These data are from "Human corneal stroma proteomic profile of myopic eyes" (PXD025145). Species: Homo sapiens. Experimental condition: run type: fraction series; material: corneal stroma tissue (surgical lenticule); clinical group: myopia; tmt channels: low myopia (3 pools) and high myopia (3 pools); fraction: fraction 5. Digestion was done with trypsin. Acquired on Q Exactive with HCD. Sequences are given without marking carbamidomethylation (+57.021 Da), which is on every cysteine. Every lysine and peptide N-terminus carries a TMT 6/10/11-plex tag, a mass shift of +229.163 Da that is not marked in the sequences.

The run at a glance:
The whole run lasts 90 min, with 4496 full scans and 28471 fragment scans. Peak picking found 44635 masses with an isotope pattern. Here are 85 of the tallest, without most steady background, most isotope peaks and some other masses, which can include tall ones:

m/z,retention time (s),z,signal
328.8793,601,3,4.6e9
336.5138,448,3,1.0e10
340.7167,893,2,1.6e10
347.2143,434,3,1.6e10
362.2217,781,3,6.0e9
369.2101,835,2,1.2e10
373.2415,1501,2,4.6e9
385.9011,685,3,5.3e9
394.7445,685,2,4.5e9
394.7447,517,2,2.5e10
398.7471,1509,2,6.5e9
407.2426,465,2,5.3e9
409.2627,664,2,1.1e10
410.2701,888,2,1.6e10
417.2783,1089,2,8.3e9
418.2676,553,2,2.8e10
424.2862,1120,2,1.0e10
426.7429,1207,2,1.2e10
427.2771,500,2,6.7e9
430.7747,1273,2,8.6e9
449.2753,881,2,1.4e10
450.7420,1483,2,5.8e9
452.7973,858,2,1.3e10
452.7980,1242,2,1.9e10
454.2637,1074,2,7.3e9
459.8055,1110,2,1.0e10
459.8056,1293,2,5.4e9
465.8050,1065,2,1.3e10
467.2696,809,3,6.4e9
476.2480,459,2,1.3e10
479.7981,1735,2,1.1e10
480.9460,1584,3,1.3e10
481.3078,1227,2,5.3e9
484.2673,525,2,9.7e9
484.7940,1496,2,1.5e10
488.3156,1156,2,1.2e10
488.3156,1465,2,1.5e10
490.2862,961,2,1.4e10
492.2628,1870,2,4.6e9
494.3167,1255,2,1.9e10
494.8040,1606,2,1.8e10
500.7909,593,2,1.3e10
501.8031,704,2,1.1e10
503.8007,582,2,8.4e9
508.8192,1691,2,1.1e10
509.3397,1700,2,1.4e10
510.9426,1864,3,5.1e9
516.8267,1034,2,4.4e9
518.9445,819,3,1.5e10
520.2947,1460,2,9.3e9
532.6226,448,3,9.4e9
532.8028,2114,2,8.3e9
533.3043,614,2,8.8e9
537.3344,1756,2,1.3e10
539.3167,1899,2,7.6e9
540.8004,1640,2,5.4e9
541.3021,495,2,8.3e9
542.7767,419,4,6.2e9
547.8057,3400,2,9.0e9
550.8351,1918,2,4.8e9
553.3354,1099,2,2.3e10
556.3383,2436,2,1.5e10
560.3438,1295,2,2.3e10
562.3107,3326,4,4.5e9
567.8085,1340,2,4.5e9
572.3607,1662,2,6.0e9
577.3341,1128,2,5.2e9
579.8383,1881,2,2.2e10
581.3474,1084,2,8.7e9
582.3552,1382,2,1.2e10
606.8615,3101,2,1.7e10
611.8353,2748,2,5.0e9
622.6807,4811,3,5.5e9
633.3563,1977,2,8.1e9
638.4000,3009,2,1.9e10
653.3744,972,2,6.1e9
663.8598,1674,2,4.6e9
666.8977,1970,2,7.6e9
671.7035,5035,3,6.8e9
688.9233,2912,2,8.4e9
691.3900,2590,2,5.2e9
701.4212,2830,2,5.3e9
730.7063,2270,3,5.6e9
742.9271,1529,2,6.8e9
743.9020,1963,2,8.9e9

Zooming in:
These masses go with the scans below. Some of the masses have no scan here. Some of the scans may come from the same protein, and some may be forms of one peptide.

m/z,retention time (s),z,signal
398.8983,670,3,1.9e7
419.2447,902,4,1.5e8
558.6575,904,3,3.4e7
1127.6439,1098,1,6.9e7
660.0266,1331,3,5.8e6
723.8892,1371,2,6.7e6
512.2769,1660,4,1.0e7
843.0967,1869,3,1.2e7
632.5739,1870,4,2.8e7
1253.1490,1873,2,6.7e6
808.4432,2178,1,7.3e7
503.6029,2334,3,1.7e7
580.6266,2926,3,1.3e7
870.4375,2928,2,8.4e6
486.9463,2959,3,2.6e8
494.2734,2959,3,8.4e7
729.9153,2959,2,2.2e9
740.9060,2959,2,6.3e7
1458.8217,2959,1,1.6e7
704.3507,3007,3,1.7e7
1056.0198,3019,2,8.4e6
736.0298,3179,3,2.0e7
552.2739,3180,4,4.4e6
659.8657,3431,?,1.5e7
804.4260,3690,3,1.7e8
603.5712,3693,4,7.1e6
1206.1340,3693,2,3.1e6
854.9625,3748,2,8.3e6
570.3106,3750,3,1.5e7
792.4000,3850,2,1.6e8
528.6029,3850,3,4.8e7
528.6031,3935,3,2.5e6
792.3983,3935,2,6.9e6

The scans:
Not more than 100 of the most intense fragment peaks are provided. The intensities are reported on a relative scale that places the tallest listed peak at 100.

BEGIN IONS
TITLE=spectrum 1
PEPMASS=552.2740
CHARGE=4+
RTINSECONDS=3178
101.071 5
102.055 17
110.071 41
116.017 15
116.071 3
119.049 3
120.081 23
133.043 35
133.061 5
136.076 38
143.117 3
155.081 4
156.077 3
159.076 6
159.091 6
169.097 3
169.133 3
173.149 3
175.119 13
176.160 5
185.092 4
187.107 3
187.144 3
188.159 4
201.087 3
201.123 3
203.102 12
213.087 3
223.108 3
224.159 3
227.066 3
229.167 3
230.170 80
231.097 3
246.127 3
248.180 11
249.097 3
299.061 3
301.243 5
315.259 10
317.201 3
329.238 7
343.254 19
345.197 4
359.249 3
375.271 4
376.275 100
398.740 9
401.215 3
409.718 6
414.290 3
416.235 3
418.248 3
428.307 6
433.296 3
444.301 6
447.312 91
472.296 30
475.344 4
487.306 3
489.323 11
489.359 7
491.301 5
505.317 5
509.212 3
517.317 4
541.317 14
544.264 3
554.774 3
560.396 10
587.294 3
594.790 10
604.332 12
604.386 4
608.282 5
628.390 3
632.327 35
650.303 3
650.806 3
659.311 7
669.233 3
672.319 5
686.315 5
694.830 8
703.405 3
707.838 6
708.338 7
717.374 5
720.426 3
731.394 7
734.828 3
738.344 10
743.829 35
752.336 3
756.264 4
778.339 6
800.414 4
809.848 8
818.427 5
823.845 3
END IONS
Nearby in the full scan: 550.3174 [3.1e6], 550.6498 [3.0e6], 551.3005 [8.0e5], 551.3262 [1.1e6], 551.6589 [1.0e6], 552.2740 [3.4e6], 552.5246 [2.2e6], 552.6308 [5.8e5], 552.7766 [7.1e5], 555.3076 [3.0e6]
Annotation: 102.055 = imm. E, 133.043 = imm. C(cam), 224.159 = y2^2, 230.170 = cleaved tag, 315.259 = a1, 343.254 = b1, 359.249 = y1-NH3, 376.275 = y1, 444.301 = a2, 447.312 = y2, 472.296 = b2, 544.264 = y7^2, 560.396 = y3, 594.790 = y8^2, 604.332 = a3, 632.327 = b3, 650.303 = y9-H2O^2, 650.806 = y9-H2O^2 M+1, 659.311 = y9^2, 686.315 = y10-NH3^2, 694.830 = y10^2, 703.405 = y4-NH3, 720.426 = y4, 731.394 = b4, 738.344 = y11^2, 800.414 = b5-H2O, 818.427 = b5
Proposed peptide: IECVSAETTEDCIAK with a sodium ion in place of a proton (+21.982 Da); the site is not settled (confidence 90%)

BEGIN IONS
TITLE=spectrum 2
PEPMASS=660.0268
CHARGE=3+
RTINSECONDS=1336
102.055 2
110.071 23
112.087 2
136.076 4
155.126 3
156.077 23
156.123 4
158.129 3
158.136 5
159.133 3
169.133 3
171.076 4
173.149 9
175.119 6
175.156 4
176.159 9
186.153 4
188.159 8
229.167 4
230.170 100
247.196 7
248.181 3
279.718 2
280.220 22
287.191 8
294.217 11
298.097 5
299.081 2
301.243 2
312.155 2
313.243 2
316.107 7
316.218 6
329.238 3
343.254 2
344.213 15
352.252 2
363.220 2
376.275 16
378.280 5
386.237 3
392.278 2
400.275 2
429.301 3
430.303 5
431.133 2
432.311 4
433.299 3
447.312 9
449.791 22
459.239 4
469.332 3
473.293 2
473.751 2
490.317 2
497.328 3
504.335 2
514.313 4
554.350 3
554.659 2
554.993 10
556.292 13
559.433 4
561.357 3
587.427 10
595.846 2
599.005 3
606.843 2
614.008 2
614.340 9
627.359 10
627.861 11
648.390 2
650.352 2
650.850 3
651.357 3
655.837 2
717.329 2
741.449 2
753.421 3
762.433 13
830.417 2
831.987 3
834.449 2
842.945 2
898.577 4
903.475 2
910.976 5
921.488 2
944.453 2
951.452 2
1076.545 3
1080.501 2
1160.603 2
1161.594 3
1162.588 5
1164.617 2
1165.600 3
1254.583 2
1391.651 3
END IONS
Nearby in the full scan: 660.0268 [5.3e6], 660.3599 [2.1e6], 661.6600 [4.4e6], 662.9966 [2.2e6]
Annotation: 102.055 = imm. E, 110.071 = imm. H, 136.076 = imm. Y, 156.077 = y1, 230.170 = cleaved tag, 294.217 = b1^2, 298.097 = y2-H2O, 312.155 = int PVD, 316.107 = y2, 392.278 = b3^2, 431.133 = y3, 449.791 = b4^2, 514.313 = b5^2, 559.433 = a1, 587.427 = b1, 595.846 = b6^2, 831.987 = b8^2, 898.577 = b4, 951.452 = y5, 1080.501 = y6, 1391.651 = y9
Proposed peptide: KPVDEYKDCH (confidence 99%)

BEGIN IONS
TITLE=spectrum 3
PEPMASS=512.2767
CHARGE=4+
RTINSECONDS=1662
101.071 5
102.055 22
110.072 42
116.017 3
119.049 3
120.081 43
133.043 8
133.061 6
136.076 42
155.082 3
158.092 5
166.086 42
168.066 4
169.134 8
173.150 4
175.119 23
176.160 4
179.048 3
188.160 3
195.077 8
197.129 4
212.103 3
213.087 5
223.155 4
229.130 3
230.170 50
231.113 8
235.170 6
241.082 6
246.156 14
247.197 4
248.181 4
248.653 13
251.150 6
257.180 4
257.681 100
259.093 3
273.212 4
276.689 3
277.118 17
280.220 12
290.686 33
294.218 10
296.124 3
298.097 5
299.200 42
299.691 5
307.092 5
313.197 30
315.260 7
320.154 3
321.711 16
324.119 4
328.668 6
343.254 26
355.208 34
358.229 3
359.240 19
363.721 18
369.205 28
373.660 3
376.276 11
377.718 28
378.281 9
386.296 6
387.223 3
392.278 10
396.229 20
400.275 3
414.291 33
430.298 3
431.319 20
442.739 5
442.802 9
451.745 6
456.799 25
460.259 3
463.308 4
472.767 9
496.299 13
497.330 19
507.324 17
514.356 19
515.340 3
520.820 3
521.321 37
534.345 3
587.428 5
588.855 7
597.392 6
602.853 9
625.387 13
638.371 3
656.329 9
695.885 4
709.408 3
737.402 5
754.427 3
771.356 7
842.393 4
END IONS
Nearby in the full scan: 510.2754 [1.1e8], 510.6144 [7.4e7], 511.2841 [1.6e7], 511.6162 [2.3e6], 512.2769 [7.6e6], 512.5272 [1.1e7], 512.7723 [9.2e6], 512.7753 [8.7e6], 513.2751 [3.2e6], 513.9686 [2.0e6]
Annotation: 102.055 = imm. E, 110.072 = imm. H, 133.043 = imm. C(cam), 136.076 = imm. Y, 158.092 = y1-NH3, 175.119 = y1, 229.130 = y2-NH3, 230.170 = cleaved tag, 246.156 = y2, 248.653 = y4^2, 294.218 = b1^2, 320.154 = y5-NH3^2, 328.668 = y5^2, 359.240 = y3, 392.278 = b3^2, 456.799 = b4^2, 496.299 = y4, 521.321 = b5^2, 587.428 = b1, 602.853 = b6^2, 638.371 = b7^2, 656.329 = y5, 695.885 = b8^2, 771.356 = y6, 842.393 = y7
Proposed peptide: KPVEEYAN(deam)CHLAR (confidence 99%)

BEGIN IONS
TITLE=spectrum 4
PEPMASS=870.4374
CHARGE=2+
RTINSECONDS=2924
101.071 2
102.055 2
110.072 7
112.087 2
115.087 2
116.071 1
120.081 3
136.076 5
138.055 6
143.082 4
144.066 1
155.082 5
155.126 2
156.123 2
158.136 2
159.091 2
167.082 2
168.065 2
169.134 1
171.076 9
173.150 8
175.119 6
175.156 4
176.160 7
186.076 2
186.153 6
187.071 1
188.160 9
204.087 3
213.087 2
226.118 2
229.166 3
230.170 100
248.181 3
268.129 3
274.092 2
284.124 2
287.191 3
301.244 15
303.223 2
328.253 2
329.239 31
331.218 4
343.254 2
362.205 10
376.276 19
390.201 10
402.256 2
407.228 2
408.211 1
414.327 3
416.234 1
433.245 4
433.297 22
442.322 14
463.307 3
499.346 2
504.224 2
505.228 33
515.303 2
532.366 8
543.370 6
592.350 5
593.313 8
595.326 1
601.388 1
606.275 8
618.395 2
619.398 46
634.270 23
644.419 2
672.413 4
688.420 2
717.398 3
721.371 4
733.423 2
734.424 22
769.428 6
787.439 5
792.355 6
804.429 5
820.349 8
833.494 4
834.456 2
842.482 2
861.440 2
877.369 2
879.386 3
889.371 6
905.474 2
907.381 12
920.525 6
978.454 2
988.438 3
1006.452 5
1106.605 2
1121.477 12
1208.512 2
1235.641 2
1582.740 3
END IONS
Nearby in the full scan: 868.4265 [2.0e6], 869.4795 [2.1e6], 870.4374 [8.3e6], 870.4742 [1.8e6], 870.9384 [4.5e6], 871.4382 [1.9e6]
Annotation: 102.055 = imm. E, 159.091 = imm. W, 230.170 = cleaved tag, 362.205 = a1, 376.276 = y1, 390.201 = b1, 433.297 = y2, 505.228 = b2, 532.366 = y3, 601.388 = y4-H2O, 606.275 = a3, 619.398 = y4, 634.270 = b3, 717.398 = y5-NH3, 734.424 = y5, 792.355 = a4, 820.349 = b4, 833.494 = y6, 879.386 = a5, 889.371 = b5-H2O, 907.381 = b5, 920.525 = y7, 978.454 = a6, 988.438 = b6-H2O, 1006.452 = b6, 1106.605 = y8, 1121.477 = b7, 1208.512 = b8, 1235.641 = y9
Proposed peptide: CDEWSVN(deam)SVGK (confidence 99%)

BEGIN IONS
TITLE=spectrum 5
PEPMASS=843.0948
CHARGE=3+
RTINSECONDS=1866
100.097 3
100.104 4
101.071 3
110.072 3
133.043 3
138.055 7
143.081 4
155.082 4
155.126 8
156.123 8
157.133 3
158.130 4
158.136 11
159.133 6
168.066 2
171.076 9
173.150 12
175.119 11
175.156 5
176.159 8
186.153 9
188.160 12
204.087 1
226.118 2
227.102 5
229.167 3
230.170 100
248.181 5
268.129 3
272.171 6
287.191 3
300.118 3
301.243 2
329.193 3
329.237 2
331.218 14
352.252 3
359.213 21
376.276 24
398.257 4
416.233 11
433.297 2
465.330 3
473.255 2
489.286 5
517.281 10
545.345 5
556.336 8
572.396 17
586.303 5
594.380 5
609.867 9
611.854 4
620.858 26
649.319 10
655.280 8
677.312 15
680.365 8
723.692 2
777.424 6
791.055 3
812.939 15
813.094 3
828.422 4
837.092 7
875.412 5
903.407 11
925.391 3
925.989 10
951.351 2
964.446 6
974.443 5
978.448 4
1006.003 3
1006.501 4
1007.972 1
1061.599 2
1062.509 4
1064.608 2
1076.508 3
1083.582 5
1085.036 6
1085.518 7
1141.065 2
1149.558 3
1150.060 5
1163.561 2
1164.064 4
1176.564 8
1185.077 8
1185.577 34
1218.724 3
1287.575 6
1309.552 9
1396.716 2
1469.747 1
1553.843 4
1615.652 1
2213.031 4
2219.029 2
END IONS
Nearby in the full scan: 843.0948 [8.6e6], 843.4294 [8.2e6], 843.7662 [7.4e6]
Annotation: 133.043 = imm. C(cam), 230.170 = cleaved tag, 331.218 = a1, 359.213 = b1, 376.276 = y1, 416.233 = b2, 465.330 = y4^2, 489.286 = a3, 517.281 = b3, 545.345 = y5^2, 572.396 = y3, 609.867 = y6^2, 649.319 = a4, 677.312 = b4, 723.692 = y15^3, 777.424 = y9^2, 812.939 = y10^2, 837.092 = prec-H2O^3, 875.412 = a6, 903.407 = b6, 925.989 = y12^2, 974.443 = b7, 978.448 = b13^2, 1006.003 = y13^2, 1006.501 = y13^2 M+1, 1076.508 = b15^2, 1085.036 = y15^2, 1218.724 = y6, 1309.552 = b10, 1553.843 = y9
Proposed peptide: EGTCPEAPTDECKPVK with a sodium ion in place of a proton (+21.982 Da); the site is not settled (confidence 90%)

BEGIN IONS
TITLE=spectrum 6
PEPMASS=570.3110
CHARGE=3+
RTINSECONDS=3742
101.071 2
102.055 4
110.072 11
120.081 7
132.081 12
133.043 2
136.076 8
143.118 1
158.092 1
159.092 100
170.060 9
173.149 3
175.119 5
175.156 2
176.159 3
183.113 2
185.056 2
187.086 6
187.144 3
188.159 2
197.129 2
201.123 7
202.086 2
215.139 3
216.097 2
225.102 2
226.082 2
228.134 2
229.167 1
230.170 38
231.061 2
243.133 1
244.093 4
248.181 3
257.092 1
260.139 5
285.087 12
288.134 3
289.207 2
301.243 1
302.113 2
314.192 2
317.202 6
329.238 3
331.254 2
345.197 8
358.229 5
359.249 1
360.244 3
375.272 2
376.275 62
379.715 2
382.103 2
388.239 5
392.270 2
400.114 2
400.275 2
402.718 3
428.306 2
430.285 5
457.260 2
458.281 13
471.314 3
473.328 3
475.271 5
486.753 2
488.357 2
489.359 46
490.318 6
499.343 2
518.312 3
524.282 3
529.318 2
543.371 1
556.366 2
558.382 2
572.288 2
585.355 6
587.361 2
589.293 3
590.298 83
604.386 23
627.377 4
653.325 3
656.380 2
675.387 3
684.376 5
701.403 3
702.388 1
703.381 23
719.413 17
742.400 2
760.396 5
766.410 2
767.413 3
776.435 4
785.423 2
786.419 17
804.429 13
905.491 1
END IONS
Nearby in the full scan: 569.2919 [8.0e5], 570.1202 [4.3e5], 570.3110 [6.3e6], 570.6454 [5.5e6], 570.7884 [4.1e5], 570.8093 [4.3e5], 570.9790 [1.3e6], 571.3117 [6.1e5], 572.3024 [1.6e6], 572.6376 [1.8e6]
Annotation: 159.092 = imm. W, 187.144 = int LT-CO, 197.129 = int LT-H2O, 215.139 = int LT, 230.170 = cleaved tag, 231.061 = int DN(deam), 260.139 = int TW-CO, 288.134 = int TW, 289.207 = a1, 302.113 = int WD, 317.202 = b1, 359.249 = y1-NH3, 360.244 = a2, 376.275 = y1, 388.239 = b2, 457.260 = b3-H2O, 475.271 = b3, 489.359 = y2, 572.288 = b4-H2O, 587.361 = y3-NH3, 590.298 = b4, 604.386 = y3, 675.387 = a5, 701.403 = y4-H2O, 702.388 = y4-NH3, 703.381 = b5, 719.413 = y4, 776.435 = a6, 786.419 = b6-H2O, 804.429 = b6, 905.491 = y5
Proposed peptide: SASDLTWDN(deam)LK (confidence 99%)

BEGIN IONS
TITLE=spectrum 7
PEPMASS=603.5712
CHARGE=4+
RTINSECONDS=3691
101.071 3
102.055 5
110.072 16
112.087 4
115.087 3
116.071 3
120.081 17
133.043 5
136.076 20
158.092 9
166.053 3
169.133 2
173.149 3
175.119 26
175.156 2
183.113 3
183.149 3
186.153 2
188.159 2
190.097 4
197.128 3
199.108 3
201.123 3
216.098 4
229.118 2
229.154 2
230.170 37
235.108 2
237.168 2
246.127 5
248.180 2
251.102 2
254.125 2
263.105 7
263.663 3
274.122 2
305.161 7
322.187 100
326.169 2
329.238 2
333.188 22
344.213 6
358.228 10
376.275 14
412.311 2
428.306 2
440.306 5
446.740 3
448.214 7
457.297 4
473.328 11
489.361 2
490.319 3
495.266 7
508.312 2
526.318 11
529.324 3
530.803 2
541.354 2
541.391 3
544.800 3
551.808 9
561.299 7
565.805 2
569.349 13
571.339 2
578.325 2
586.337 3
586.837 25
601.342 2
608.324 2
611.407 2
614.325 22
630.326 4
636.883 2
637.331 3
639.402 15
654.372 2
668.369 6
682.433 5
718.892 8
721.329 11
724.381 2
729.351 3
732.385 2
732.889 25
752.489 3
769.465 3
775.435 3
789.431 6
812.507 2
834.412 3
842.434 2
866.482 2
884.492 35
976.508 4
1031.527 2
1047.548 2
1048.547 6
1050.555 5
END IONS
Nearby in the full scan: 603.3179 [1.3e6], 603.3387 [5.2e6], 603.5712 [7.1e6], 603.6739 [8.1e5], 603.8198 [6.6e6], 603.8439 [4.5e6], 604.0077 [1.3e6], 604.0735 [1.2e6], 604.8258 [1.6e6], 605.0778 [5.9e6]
Annotation: 102.055 = imm. E, 112.087 = imm. R-NH3, 133.043 = imm. C(cam), 136.076 = imm. Y, 158.092 = y1-NH3, 175.119 = y1, 216.098 = y4-NH3^2, 230.170 = cleaved tag, 333.188 = y3, 344.213 = b1, 448.214 = y4, 457.297 = b2, 529.324 = b5^2, 561.299 = y5, 571.339 = b3, 578.325 = b6-NH3^2, 586.837 = b6^2, 668.369 = b7^2, 721.329 = y6, 724.381 = b8-NH3^2, 732.889 = b8^2, 789.431 = b9^2, 834.412 = y7, 1031.527 = b13-NH3^2
Proposed peptide: NLNEKDYELLCLDGTR (confidence 99%)

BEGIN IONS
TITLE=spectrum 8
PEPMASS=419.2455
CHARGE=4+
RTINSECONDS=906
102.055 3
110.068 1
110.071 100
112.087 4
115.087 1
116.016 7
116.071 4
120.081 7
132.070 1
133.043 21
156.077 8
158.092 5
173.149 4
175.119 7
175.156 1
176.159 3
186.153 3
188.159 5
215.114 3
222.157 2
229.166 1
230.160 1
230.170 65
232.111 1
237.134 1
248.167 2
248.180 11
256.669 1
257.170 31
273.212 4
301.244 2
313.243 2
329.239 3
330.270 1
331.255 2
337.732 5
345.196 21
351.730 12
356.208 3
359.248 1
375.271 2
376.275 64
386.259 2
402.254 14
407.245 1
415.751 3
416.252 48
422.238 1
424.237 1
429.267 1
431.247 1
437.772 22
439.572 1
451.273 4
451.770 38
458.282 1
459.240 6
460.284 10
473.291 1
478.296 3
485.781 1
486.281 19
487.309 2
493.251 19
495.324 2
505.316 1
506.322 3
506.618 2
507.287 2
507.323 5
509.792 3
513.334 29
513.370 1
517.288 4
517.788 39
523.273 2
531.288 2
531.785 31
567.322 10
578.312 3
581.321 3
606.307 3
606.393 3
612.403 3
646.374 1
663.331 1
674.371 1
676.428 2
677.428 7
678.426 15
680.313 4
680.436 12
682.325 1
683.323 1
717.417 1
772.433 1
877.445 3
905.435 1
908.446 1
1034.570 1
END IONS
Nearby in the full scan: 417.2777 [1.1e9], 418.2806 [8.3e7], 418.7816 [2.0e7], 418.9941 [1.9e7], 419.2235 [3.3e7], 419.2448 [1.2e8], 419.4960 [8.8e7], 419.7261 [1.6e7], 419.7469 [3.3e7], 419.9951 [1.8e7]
Annotation: 102.055 = imm. E, 110.071 = imm. H, 133.043 = imm. C(cam), 230.170 = cleaved tag, 237.134 = int VH, 257.170 = y2^2, 345.196 = b1, 351.730 = b2^2, 359.248 = y1-NH3, 376.275 = y1, 407.245 = b3-H2O^2, 416.252 = b3^2, 422.238 = y5^2, 451.770 = b4^2, 487.309 = int KE, 495.324 = y2-H2O, 513.334 = y2, 523.273 = b5-NH3^2, 531.785 = b5^2, 581.321 = b6^2, 612.403 = y3, 772.433 = y4
Proposed peptide: DKEACVHK (confidence 99%)

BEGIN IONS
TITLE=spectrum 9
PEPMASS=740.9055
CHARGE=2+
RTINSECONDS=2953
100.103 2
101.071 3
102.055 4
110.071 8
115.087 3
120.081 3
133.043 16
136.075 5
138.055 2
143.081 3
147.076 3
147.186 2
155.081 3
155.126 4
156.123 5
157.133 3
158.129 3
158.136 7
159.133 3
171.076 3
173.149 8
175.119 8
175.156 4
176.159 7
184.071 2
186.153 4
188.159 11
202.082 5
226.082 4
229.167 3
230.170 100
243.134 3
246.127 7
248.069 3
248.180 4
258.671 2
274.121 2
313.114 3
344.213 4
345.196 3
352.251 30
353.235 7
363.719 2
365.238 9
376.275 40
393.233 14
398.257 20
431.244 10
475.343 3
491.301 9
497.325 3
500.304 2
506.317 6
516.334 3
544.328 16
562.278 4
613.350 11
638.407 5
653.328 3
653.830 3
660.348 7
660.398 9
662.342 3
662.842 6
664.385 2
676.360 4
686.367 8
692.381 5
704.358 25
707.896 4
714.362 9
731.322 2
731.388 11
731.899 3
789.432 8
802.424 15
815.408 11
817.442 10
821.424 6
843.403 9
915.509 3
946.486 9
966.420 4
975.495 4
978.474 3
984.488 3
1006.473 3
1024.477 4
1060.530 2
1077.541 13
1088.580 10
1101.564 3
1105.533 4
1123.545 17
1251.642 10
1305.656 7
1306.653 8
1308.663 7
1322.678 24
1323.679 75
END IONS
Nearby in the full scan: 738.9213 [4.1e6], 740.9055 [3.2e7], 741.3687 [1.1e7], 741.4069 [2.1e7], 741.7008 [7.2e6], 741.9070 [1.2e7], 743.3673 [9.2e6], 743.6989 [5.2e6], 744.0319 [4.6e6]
Annotation: 102.055 = imm. E, 136.075 = imm. Y, 230.170 = cleaved tag, 365.238 = a1, 376.275 = y1, 393.233 = b1, 475.343 = y2, 506.317 = b2, 638.407 = y3, 664.385 = a4, 692.381 = b4, 731.899 = prec-H2O^2, 789.432 = y4, 815.408 = a5, 843.403 = b5, 975.495 = y6, 978.474 = a6, 1006.473 = b6, 1077.541 = a7, 1088.580 = y7, 1105.533 = b7
Proposed peptide: YLGEEYVK with a sodium ion in place of a proton (+21.982 Da) (unlocalised) (confidence 90%)

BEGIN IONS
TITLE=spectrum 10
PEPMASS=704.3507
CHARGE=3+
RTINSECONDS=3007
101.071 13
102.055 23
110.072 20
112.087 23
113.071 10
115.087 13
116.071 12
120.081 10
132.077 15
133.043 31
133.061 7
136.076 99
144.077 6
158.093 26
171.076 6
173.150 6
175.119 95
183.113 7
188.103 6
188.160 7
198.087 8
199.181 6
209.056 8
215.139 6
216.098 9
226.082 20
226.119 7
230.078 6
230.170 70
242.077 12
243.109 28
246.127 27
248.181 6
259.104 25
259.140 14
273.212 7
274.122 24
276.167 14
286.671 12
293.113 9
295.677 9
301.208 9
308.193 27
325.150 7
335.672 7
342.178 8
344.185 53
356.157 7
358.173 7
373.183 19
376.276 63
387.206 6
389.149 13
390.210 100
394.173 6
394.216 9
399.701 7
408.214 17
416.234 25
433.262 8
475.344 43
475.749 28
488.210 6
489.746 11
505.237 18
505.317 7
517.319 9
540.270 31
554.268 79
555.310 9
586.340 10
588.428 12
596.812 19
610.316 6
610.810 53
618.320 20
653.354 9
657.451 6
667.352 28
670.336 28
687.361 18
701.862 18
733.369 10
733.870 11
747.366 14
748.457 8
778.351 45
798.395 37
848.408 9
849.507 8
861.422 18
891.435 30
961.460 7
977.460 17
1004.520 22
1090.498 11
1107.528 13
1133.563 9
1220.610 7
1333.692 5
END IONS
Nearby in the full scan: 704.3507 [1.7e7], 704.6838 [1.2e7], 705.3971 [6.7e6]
Annotation: 101.071 = imm. Q, 102.055 = imm. E, 112.087 = imm. R-NH3, 133.043 = imm. C(cam), 136.076 = imm. Y, 158.093 = y1-NH3, 175.119 = y1, 188.103 = int NT-CO, 198.087 = int NT-H2O, 216.098 = int NT, 230.078 = int DN, 230.170 = cleaved tag, 246.127 = int LC-CO, 259.140 = y2-NH3, 273.212 = a1, 274.122 = int LC, 276.167 = y2, 286.671 = b3^2, 293.113 = int YE, 301.208 = b1, 335.672 = b4-NH3^2, 344.185 = b4^2, 373.183 = y3-NH3, 387.206 = int LLC, 389.149 = int CLD, 390.210 = y3, 399.701 = b5-NH3^2, 408.214 = b5^2, 416.234 = b2, 488.210 = y4-NH3, 489.746 = b6^2, 505.237 = y4, 554.268 = b7^2, 555.310 = b3-NH3, 610.810 = b8^2, 618.320 = y5, 667.352 = b9^2, 670.336 = b4-NH3, 687.361 = b4, 747.366 = b10^2, 778.351 = y6, 798.395 = b5-NH3, 848.408 = y13^2, 861.422 = b12^2, 891.435 = y7, 961.460 = b6-NH3, 1004.520 = y8, 1090.498 = b7-NH3, 1107.528 = b7, 1133.563 = y9, 1220.610 = b8, 1333.692 = b9
Proposed peptide: ADRDQYELLCLDNTR (confidence 99%)

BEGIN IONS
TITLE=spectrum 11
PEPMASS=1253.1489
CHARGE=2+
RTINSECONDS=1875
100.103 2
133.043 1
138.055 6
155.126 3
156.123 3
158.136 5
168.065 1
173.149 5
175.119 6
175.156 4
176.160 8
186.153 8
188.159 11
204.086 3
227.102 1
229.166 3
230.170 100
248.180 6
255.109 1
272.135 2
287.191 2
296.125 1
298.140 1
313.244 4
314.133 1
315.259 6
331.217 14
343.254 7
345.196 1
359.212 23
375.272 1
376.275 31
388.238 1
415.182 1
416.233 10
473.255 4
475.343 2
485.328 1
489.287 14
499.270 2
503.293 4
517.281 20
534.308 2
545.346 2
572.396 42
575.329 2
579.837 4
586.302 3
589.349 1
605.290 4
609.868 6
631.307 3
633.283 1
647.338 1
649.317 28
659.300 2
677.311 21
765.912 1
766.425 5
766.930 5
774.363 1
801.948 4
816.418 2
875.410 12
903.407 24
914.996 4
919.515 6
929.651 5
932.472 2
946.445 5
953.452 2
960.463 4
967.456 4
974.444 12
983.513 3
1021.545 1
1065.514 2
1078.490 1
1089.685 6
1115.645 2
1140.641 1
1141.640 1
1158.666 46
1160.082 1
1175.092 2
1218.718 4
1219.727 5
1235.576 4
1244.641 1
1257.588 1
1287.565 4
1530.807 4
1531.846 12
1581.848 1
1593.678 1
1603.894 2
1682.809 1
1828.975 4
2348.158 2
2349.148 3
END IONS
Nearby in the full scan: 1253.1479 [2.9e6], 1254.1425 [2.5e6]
Against scan 5, this peptide measures about 21.98 Da lighter. Recurring here: that scan's b2, b3, b4, b6, b7, y1, y3 and y6. Moved by the same mass, divided by the ion's charge: scan 5's b10 to 1287.565, b13^2 to 967.456, b15^2 to 1065.514, y9 to 1531.846, y9^2 to 766.425.
Annotation: 133.043 = imm. C(cam), 227.102 = int PE, 230.170 = cleaved tag, 296.125 = int PTD-H2O, 298.140 = int PEA, 314.133 = int PTD, 331.217 = a1, 359.212 = b1, 376.275 = y1, 388.238 = a2, 416.233 = b2, 475.343 = y2, 489.287 = a3, 499.270 = b3-H2O, 517.281 = b3, 572.396 = y3, 647.338 = int ECK, 649.317 = a4, 659.300 = b4-H2O, 677.311 = b4, 766.425 = y9^2, 766.930 = y9^2 M+1, 774.363 = b5, 801.948 = y10^2, 875.410 = a6, 903.407 = b6, 914.996 = y12^2, 929.651 = y4, 946.445 = a7, 960.463 = int PTDECK, 967.456 = b13^2, 974.444 = b7, 1065.514 = b15^2, 1089.685 = y5, 1218.718 = y6, 1219.727 = y6 M+1, 1244.641 = prec-NH3^2, 1287.565 = b10, 1531.846 = y9, 1828.975 = y12
Proposed peptide: EGTCPEAPTDECKPVK (confidence 99%)

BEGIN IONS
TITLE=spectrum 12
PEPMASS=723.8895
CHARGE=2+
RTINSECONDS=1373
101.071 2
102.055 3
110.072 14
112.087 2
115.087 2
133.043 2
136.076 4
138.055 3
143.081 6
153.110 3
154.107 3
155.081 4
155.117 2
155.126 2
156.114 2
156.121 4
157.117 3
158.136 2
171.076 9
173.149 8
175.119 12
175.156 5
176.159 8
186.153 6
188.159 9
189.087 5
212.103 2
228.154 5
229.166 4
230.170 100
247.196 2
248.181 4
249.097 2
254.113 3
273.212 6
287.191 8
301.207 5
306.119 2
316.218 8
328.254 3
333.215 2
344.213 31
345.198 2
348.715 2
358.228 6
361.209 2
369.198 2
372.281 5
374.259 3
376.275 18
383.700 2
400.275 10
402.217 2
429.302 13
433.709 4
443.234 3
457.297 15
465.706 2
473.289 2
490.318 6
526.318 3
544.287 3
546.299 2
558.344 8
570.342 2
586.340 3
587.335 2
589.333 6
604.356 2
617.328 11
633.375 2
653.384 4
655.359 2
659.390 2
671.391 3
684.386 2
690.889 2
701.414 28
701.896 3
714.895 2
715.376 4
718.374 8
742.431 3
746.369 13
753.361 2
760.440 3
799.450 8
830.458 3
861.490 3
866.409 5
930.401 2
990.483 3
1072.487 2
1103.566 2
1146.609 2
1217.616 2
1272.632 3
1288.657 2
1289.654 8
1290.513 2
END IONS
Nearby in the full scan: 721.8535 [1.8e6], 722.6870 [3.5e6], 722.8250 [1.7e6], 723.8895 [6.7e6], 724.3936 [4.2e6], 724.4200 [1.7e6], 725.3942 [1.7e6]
Annotation: 102.055 = imm. E, 133.043 = imm. C(cam), 230.170 = cleaved tag, 316.218 = a1, 344.213 = b1, 376.275 = y1, 429.302 = a2, 457.297 = b2, 473.289 = y2-NH3, 490.318 = y2, 587.335 = y3-NH3, 589.333 = a3, 604.356 = y3, 617.328 = b3, 684.386 = y4-NH3, 701.414 = y4, 715.376 = prec-NH3^2, 718.374 = a4, 746.369 = b4, 830.458 = y5, 990.483 = y6, 1103.566 = y7
Proposed peptide: NLCEPNNK (confidence 99%)

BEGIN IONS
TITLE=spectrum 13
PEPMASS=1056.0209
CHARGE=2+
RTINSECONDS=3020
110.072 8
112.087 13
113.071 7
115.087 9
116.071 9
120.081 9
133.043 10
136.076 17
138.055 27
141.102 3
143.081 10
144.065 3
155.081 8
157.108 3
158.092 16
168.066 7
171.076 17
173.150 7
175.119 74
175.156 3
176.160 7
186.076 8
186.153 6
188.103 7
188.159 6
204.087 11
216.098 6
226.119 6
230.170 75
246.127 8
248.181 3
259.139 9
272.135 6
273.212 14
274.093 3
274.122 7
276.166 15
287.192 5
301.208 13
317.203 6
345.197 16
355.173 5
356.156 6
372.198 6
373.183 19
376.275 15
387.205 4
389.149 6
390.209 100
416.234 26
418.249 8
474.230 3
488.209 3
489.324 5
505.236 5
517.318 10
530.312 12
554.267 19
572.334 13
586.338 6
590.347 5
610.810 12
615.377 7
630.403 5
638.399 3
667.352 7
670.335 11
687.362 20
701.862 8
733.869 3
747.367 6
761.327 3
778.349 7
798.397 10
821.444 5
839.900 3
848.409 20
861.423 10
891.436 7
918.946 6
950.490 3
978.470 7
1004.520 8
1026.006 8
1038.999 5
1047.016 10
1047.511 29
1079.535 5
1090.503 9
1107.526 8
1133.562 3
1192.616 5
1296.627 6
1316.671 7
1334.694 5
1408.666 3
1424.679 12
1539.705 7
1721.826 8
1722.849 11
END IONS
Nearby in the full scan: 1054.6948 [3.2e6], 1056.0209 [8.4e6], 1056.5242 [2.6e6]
Same neutral mass as scan 10, at another charge and at about the same time. Shared peaks include that scan's y2, y3, y4, y6, y7, y8, y9 and y13^2.
Annotation: 112.087 = imm. R-NH3, 133.043 = imm. C(cam), 136.076 = imm. Y, 157.108 = y1-H2O, 158.092 = y1-NH3, 175.119 = y1, 188.103 = int NT-CO, 216.098 = int NT, 230.170 = cleaved tag, 246.127 = int LC-CO, 259.139 = y2-NH3, 272.135 = int DR, 273.212 = a1, 274.122 = int LC, 276.166 = y2, 301.208 = b1, 372.198 = y3-H2O, 373.183 = y3-NH3, 387.205 = int LLC, 389.149 = int CLD, 390.209 = y3, 416.234 = b2, 488.209 = y4-NH3, 505.236 = y4, 554.267 = b7^2, 572.334 = b3, 610.810 = b8^2, 667.352 = b9^2, 670.335 = b4-NH3, 687.362 = b4, 747.367 = b10^2, 761.327 = y6-NH3, 778.349 = y6, 798.397 = b5-NH3, 839.900 = y13-NH3^2, 848.409 = y13^2, 861.423 = b12^2, 891.436 = y7, 1004.520 = y8, 1047.016 = prec-H2O^2, 1047.511 = prec-NH3^2, 1079.535 = a7, 1090.503 = b7-NH3, 1107.526 = b7, 1133.562 = y9, 1296.627 = y10, 1316.671 = b9-NH3, 1424.679 = y11, 1539.705 = y12, 1721.826 = b12
Proposed peptide: ADRDQYELLCLDNTR (confidence 99%)

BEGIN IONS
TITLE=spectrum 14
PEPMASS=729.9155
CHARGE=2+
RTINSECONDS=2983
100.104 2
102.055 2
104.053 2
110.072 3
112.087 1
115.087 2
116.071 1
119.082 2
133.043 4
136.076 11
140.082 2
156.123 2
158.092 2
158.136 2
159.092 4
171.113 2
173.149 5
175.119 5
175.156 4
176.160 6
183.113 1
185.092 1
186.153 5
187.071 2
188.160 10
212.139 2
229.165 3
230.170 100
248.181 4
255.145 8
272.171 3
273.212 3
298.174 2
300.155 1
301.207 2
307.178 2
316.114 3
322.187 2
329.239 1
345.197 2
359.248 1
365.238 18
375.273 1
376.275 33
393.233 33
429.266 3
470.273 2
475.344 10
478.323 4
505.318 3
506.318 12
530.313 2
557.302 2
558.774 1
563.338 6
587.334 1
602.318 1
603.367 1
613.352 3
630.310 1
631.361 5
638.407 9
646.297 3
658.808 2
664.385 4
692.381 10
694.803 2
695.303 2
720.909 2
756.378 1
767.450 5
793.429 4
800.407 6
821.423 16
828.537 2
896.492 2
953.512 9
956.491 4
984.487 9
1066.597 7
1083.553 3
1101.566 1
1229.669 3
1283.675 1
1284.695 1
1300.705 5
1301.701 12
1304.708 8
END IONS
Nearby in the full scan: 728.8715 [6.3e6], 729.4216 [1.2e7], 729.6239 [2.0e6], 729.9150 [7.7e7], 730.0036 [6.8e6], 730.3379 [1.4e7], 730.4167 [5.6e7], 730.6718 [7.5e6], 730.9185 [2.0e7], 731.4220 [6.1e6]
Against scan 9, this peptide measures about 21.98 Da lighter. Recurring here: that scan's b1, b2, b4, y1, y2 and y3. Moved by the same mass: scan 9's b5 to 821.423, b6 to 984.487, b7 to 1083.553, y4 to 767.450, y6 to 953.512.
Annotation: 102.055 = imm. E, 136.076 = imm. Y, 230.170 = cleaved tag, 300.155 = int LGE, 316.114 = int GEE, 359.248 = y1-NH3, 365.238 = a1, 376.275 = y1, 393.233 = b1, 475.344 = y2, 478.323 = a2, 506.318 = b2, 563.338 = b3, 638.407 = y3, 664.385 = a4, 692.381 = b4, 720.909 = prec-H2O^2, 767.450 = y4, 793.429 = a5, 821.423 = b5, 896.492 = y5, 953.512 = y6, 956.491 = a6, 984.487 = b6, 1066.597 = y7, 1083.553 = b7
Proposed peptide: YLGEEYVK (confidence 99%)

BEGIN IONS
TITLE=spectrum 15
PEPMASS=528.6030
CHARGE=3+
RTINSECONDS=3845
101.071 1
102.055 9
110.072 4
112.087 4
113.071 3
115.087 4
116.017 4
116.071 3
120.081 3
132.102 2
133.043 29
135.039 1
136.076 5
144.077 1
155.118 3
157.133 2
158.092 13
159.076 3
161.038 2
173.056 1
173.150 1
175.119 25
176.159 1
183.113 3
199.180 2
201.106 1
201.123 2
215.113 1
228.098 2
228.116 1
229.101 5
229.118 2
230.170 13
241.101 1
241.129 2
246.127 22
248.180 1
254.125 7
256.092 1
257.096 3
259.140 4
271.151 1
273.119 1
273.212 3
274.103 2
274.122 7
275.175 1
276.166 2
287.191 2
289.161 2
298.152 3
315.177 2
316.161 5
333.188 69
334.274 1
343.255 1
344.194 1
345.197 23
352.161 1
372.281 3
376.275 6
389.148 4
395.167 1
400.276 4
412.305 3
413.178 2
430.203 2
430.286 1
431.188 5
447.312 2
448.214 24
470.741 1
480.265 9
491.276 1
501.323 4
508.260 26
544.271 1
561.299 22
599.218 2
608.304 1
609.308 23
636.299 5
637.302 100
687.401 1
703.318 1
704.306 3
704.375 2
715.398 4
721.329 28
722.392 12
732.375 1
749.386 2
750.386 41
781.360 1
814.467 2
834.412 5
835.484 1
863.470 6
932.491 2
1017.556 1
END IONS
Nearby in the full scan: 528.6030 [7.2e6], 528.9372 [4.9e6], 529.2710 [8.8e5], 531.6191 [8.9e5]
Compared with scan 7, the neutral mass is about 827.47 Da lighter. Recurring here: scan 7's y1, y3, y4, y5, y6 and y7.
Annotation: 102.055 = imm. E, 112.087 = imm. R-NH3, 133.043 = imm. C(cam), 136.076 = imm. Y, 158.092 = y1-NH3, 159.076 = int GT, 173.056 = int DG, 175.119 = y1, 201.123 = int LD-CO, 229.118 = int LD, 230.170 = cleaved tag, 246.127 = int LC-CO, 256.092 = int DGT-H2O, 259.140 = y2-NH3, 274.103 = int DGT, 274.122 = int LC, 276.166 = y2, 315.177 = y3-H2O, 316.161 = y3-NH3, 333.188 = y3, 345.197 = b1, 352.161 = y6-H2O^2, 389.148 = int CLD, 430.203 = y4-H2O, 431.188 = y4-NH3, 448.214 = y4, 480.265 = a2, 508.260 = b2, 544.271 = y5-NH3, 561.299 = y5, 609.308 = a3, 637.302 = b3, 703.318 = y6-H2O, 704.306 = y6-NH3, 721.329 = y6, 722.392 = a4, 732.375 = b4-H2O, 750.386 = b4, 834.412 = y7, 863.470 = b5
Proposed peptide: DYELLCLDGTR (confidence 99%)

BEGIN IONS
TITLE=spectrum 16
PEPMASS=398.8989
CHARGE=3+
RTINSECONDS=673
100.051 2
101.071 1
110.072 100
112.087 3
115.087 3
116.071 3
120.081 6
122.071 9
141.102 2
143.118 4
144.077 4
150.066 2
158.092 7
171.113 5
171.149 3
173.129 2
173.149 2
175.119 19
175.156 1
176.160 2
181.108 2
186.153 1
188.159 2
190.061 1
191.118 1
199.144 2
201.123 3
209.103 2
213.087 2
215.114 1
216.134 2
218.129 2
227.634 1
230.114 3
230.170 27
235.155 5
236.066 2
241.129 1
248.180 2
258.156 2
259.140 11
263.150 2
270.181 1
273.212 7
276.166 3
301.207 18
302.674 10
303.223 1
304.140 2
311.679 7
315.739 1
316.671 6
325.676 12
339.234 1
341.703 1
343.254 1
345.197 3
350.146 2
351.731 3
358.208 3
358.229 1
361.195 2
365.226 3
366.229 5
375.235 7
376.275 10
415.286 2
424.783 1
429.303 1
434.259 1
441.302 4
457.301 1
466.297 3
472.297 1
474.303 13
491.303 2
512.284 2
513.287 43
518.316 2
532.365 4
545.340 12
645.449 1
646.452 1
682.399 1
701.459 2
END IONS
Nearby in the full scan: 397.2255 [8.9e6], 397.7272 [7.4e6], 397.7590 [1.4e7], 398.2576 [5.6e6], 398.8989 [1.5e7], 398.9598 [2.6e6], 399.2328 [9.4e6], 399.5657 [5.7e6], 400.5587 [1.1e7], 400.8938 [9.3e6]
Annotation: 110.072 = imm. H, 112.087 = imm. R-NH3, 143.118 = int AV-CO, 158.092 = y1-NH3, 171.113 = int AV, 171.149 = int VV-CO, 173.129 = int VT-CO, 175.119 = y1, 181.108 = int HA-CO, 199.144 = int VV, 201.123 = int VT, 209.103 = int HA, 213.087 = int PN(deam), 230.170 = cleaved tag, 258.156 = y2-H2O, 259.140 = y2-NH3, 270.181 = int AVV, 273.212 = a1, 276.166 = y2, 301.207 = b1, 316.671 = b4-H2O^2, 325.676 = b4^2, 341.703 = y6^2, 350.146 = int PN(deam)H, 358.208 = y3-NH3, 361.195 = b5^2, 375.235 = y3, 474.303 = y4, 513.287 = b3, 545.340 = y5, 682.399 = y6
Proposed peptide: APN(deam)HAVVTR (confidence 98%)

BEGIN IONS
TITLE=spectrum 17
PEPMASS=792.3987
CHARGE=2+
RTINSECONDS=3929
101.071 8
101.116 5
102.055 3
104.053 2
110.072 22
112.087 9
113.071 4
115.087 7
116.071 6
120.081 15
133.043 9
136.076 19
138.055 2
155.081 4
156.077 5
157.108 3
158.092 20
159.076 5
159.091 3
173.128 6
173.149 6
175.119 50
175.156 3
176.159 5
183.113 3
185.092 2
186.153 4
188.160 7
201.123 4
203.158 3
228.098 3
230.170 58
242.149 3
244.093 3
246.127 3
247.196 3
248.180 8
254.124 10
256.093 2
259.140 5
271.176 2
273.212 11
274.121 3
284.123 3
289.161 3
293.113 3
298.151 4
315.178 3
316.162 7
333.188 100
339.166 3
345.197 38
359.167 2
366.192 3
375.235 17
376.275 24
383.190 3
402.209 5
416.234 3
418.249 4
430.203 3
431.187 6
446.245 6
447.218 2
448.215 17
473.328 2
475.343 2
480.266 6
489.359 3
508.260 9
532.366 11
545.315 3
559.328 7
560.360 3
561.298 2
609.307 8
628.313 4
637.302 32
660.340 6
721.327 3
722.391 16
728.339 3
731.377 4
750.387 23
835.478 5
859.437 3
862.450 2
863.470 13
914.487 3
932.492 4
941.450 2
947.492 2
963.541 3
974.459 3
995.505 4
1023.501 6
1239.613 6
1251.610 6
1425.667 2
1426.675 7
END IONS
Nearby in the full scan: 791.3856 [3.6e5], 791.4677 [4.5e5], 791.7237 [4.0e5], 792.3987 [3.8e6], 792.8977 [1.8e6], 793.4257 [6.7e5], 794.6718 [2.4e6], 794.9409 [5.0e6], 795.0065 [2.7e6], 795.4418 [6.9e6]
The same neutral mass as scan 15, in a different charge state. Recurring here: that scan's b3, b4, b5, y1, y3, y4, y5 and y6.
Annotation: 102.055 = imm. E, 112.087 = imm. R-NH3, 133.043 = imm. C(cam), 136.076 = imm. Y, 157.108 = y1-H2O, 158.092 = y1-NH3, 159.076 = int GT, 175.119 = y1, 230.170 = cleaved tag, 246.127 = int LC-CO, 259.140 = y2-NH3, 274.121 = int LC, 293.113 = int YE, 315.178 = y3-H2O, 316.162 = y3-NH3, 333.188 = y3, 345.197 = b1, 430.203 = y4-H2O, 431.187 = y4-NH3, 448.215 = y4, 480.266 = a2, 508.260 = b2, 561.298 = y5, 609.307 = a3, 637.302 = b3, 721.327 = y6, 722.391 = a4, 750.387 = b4, 835.478 = a5, 863.470 = b5, 947.492 = y8, 995.505 = a6, 1023.501 = b6, 1239.613 = y10, 1251.610 = b8
Proposed peptide: DYELLCLDGTR (confidence 99%)

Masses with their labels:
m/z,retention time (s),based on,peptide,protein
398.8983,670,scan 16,APN(deam)HAVVTR,TF
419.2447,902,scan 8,DKEACVHK,TF
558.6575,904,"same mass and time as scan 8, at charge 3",DKEACVHK,TF
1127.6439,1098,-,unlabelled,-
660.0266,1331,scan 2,KPVDEYKDCH,TF
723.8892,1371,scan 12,NLCEPNNK,TF
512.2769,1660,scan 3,KPVEEYAN(deam)CHLAR,TF
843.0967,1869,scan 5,EGTCPEAPTDECKPVK + a sodium ion in place of a proton (+21.982 Da) (site open),TF
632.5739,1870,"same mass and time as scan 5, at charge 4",EGTCPEAPTDECKPVK with a sodium ion in place of a proton (+21.982 Da) (unlocalised),TF
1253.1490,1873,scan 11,EGTCPEAPTDECKPVK,TF
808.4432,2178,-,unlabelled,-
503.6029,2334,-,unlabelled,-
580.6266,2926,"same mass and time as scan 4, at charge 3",CDEWSVN(deam)SVGK,TF
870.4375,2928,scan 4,CDEWSVN(deam)SVGK,TF
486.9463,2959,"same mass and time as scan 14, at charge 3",YLGEEYVK,TF
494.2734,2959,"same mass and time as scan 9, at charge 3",YLGEEYVK with a sodium ion in place of a proton (+21.982 Da); the site is not settled,TF
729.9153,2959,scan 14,YLGEEYVK,TF
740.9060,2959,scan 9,YLGEEYVK + a sodium ion in place of a proton (+21.982 Da) (site open),TF
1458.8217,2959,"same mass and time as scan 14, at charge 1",YLGEEYVK,TF
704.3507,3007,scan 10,ADRDQYELLCLDNTR,TF
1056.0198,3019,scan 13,ADRDQYELLCLDNTR,TF
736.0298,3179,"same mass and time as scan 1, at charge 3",IECVSAETTEDCIAK with a sodium ion in place of a proton (+21.982 Da); the site is not settled,TF
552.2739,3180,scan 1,IECVSAETTEDCIAK + a sodium ion in place of a proton (+21.982 Da) (site open),TF
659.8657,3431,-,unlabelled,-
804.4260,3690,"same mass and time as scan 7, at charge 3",NLNEKDYELLCLDGTR,TF
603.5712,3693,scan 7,NLNEKDYELLCLDGTR,TF
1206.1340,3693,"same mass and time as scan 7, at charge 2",NLNEKDYELLCLDGTR,TF
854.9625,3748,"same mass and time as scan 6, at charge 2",SASDLTWDN(deam)LK,TF
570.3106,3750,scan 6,SASDLTWDN(deam)LK,TF
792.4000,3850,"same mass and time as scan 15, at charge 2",DYELLCLDGTR,TF
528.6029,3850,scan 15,DYELLCLDGTR,TF
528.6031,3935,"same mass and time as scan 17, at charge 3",DYELLCLDGTR,TF
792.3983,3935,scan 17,DYELLCLDGTR,TF

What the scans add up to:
- Scans 1, 2, 3, 4, 5, 6, 7, 8, 9, 10, 11, 12, 13, 14, 15, 16 and 17: 13 peptides of Serotransferrin (TF, P02787). These scans cover residues 237-261, 347-362, 374-399, 454-464, 523-530, 572-609, 611-618 and 669-676 of its 698 residues.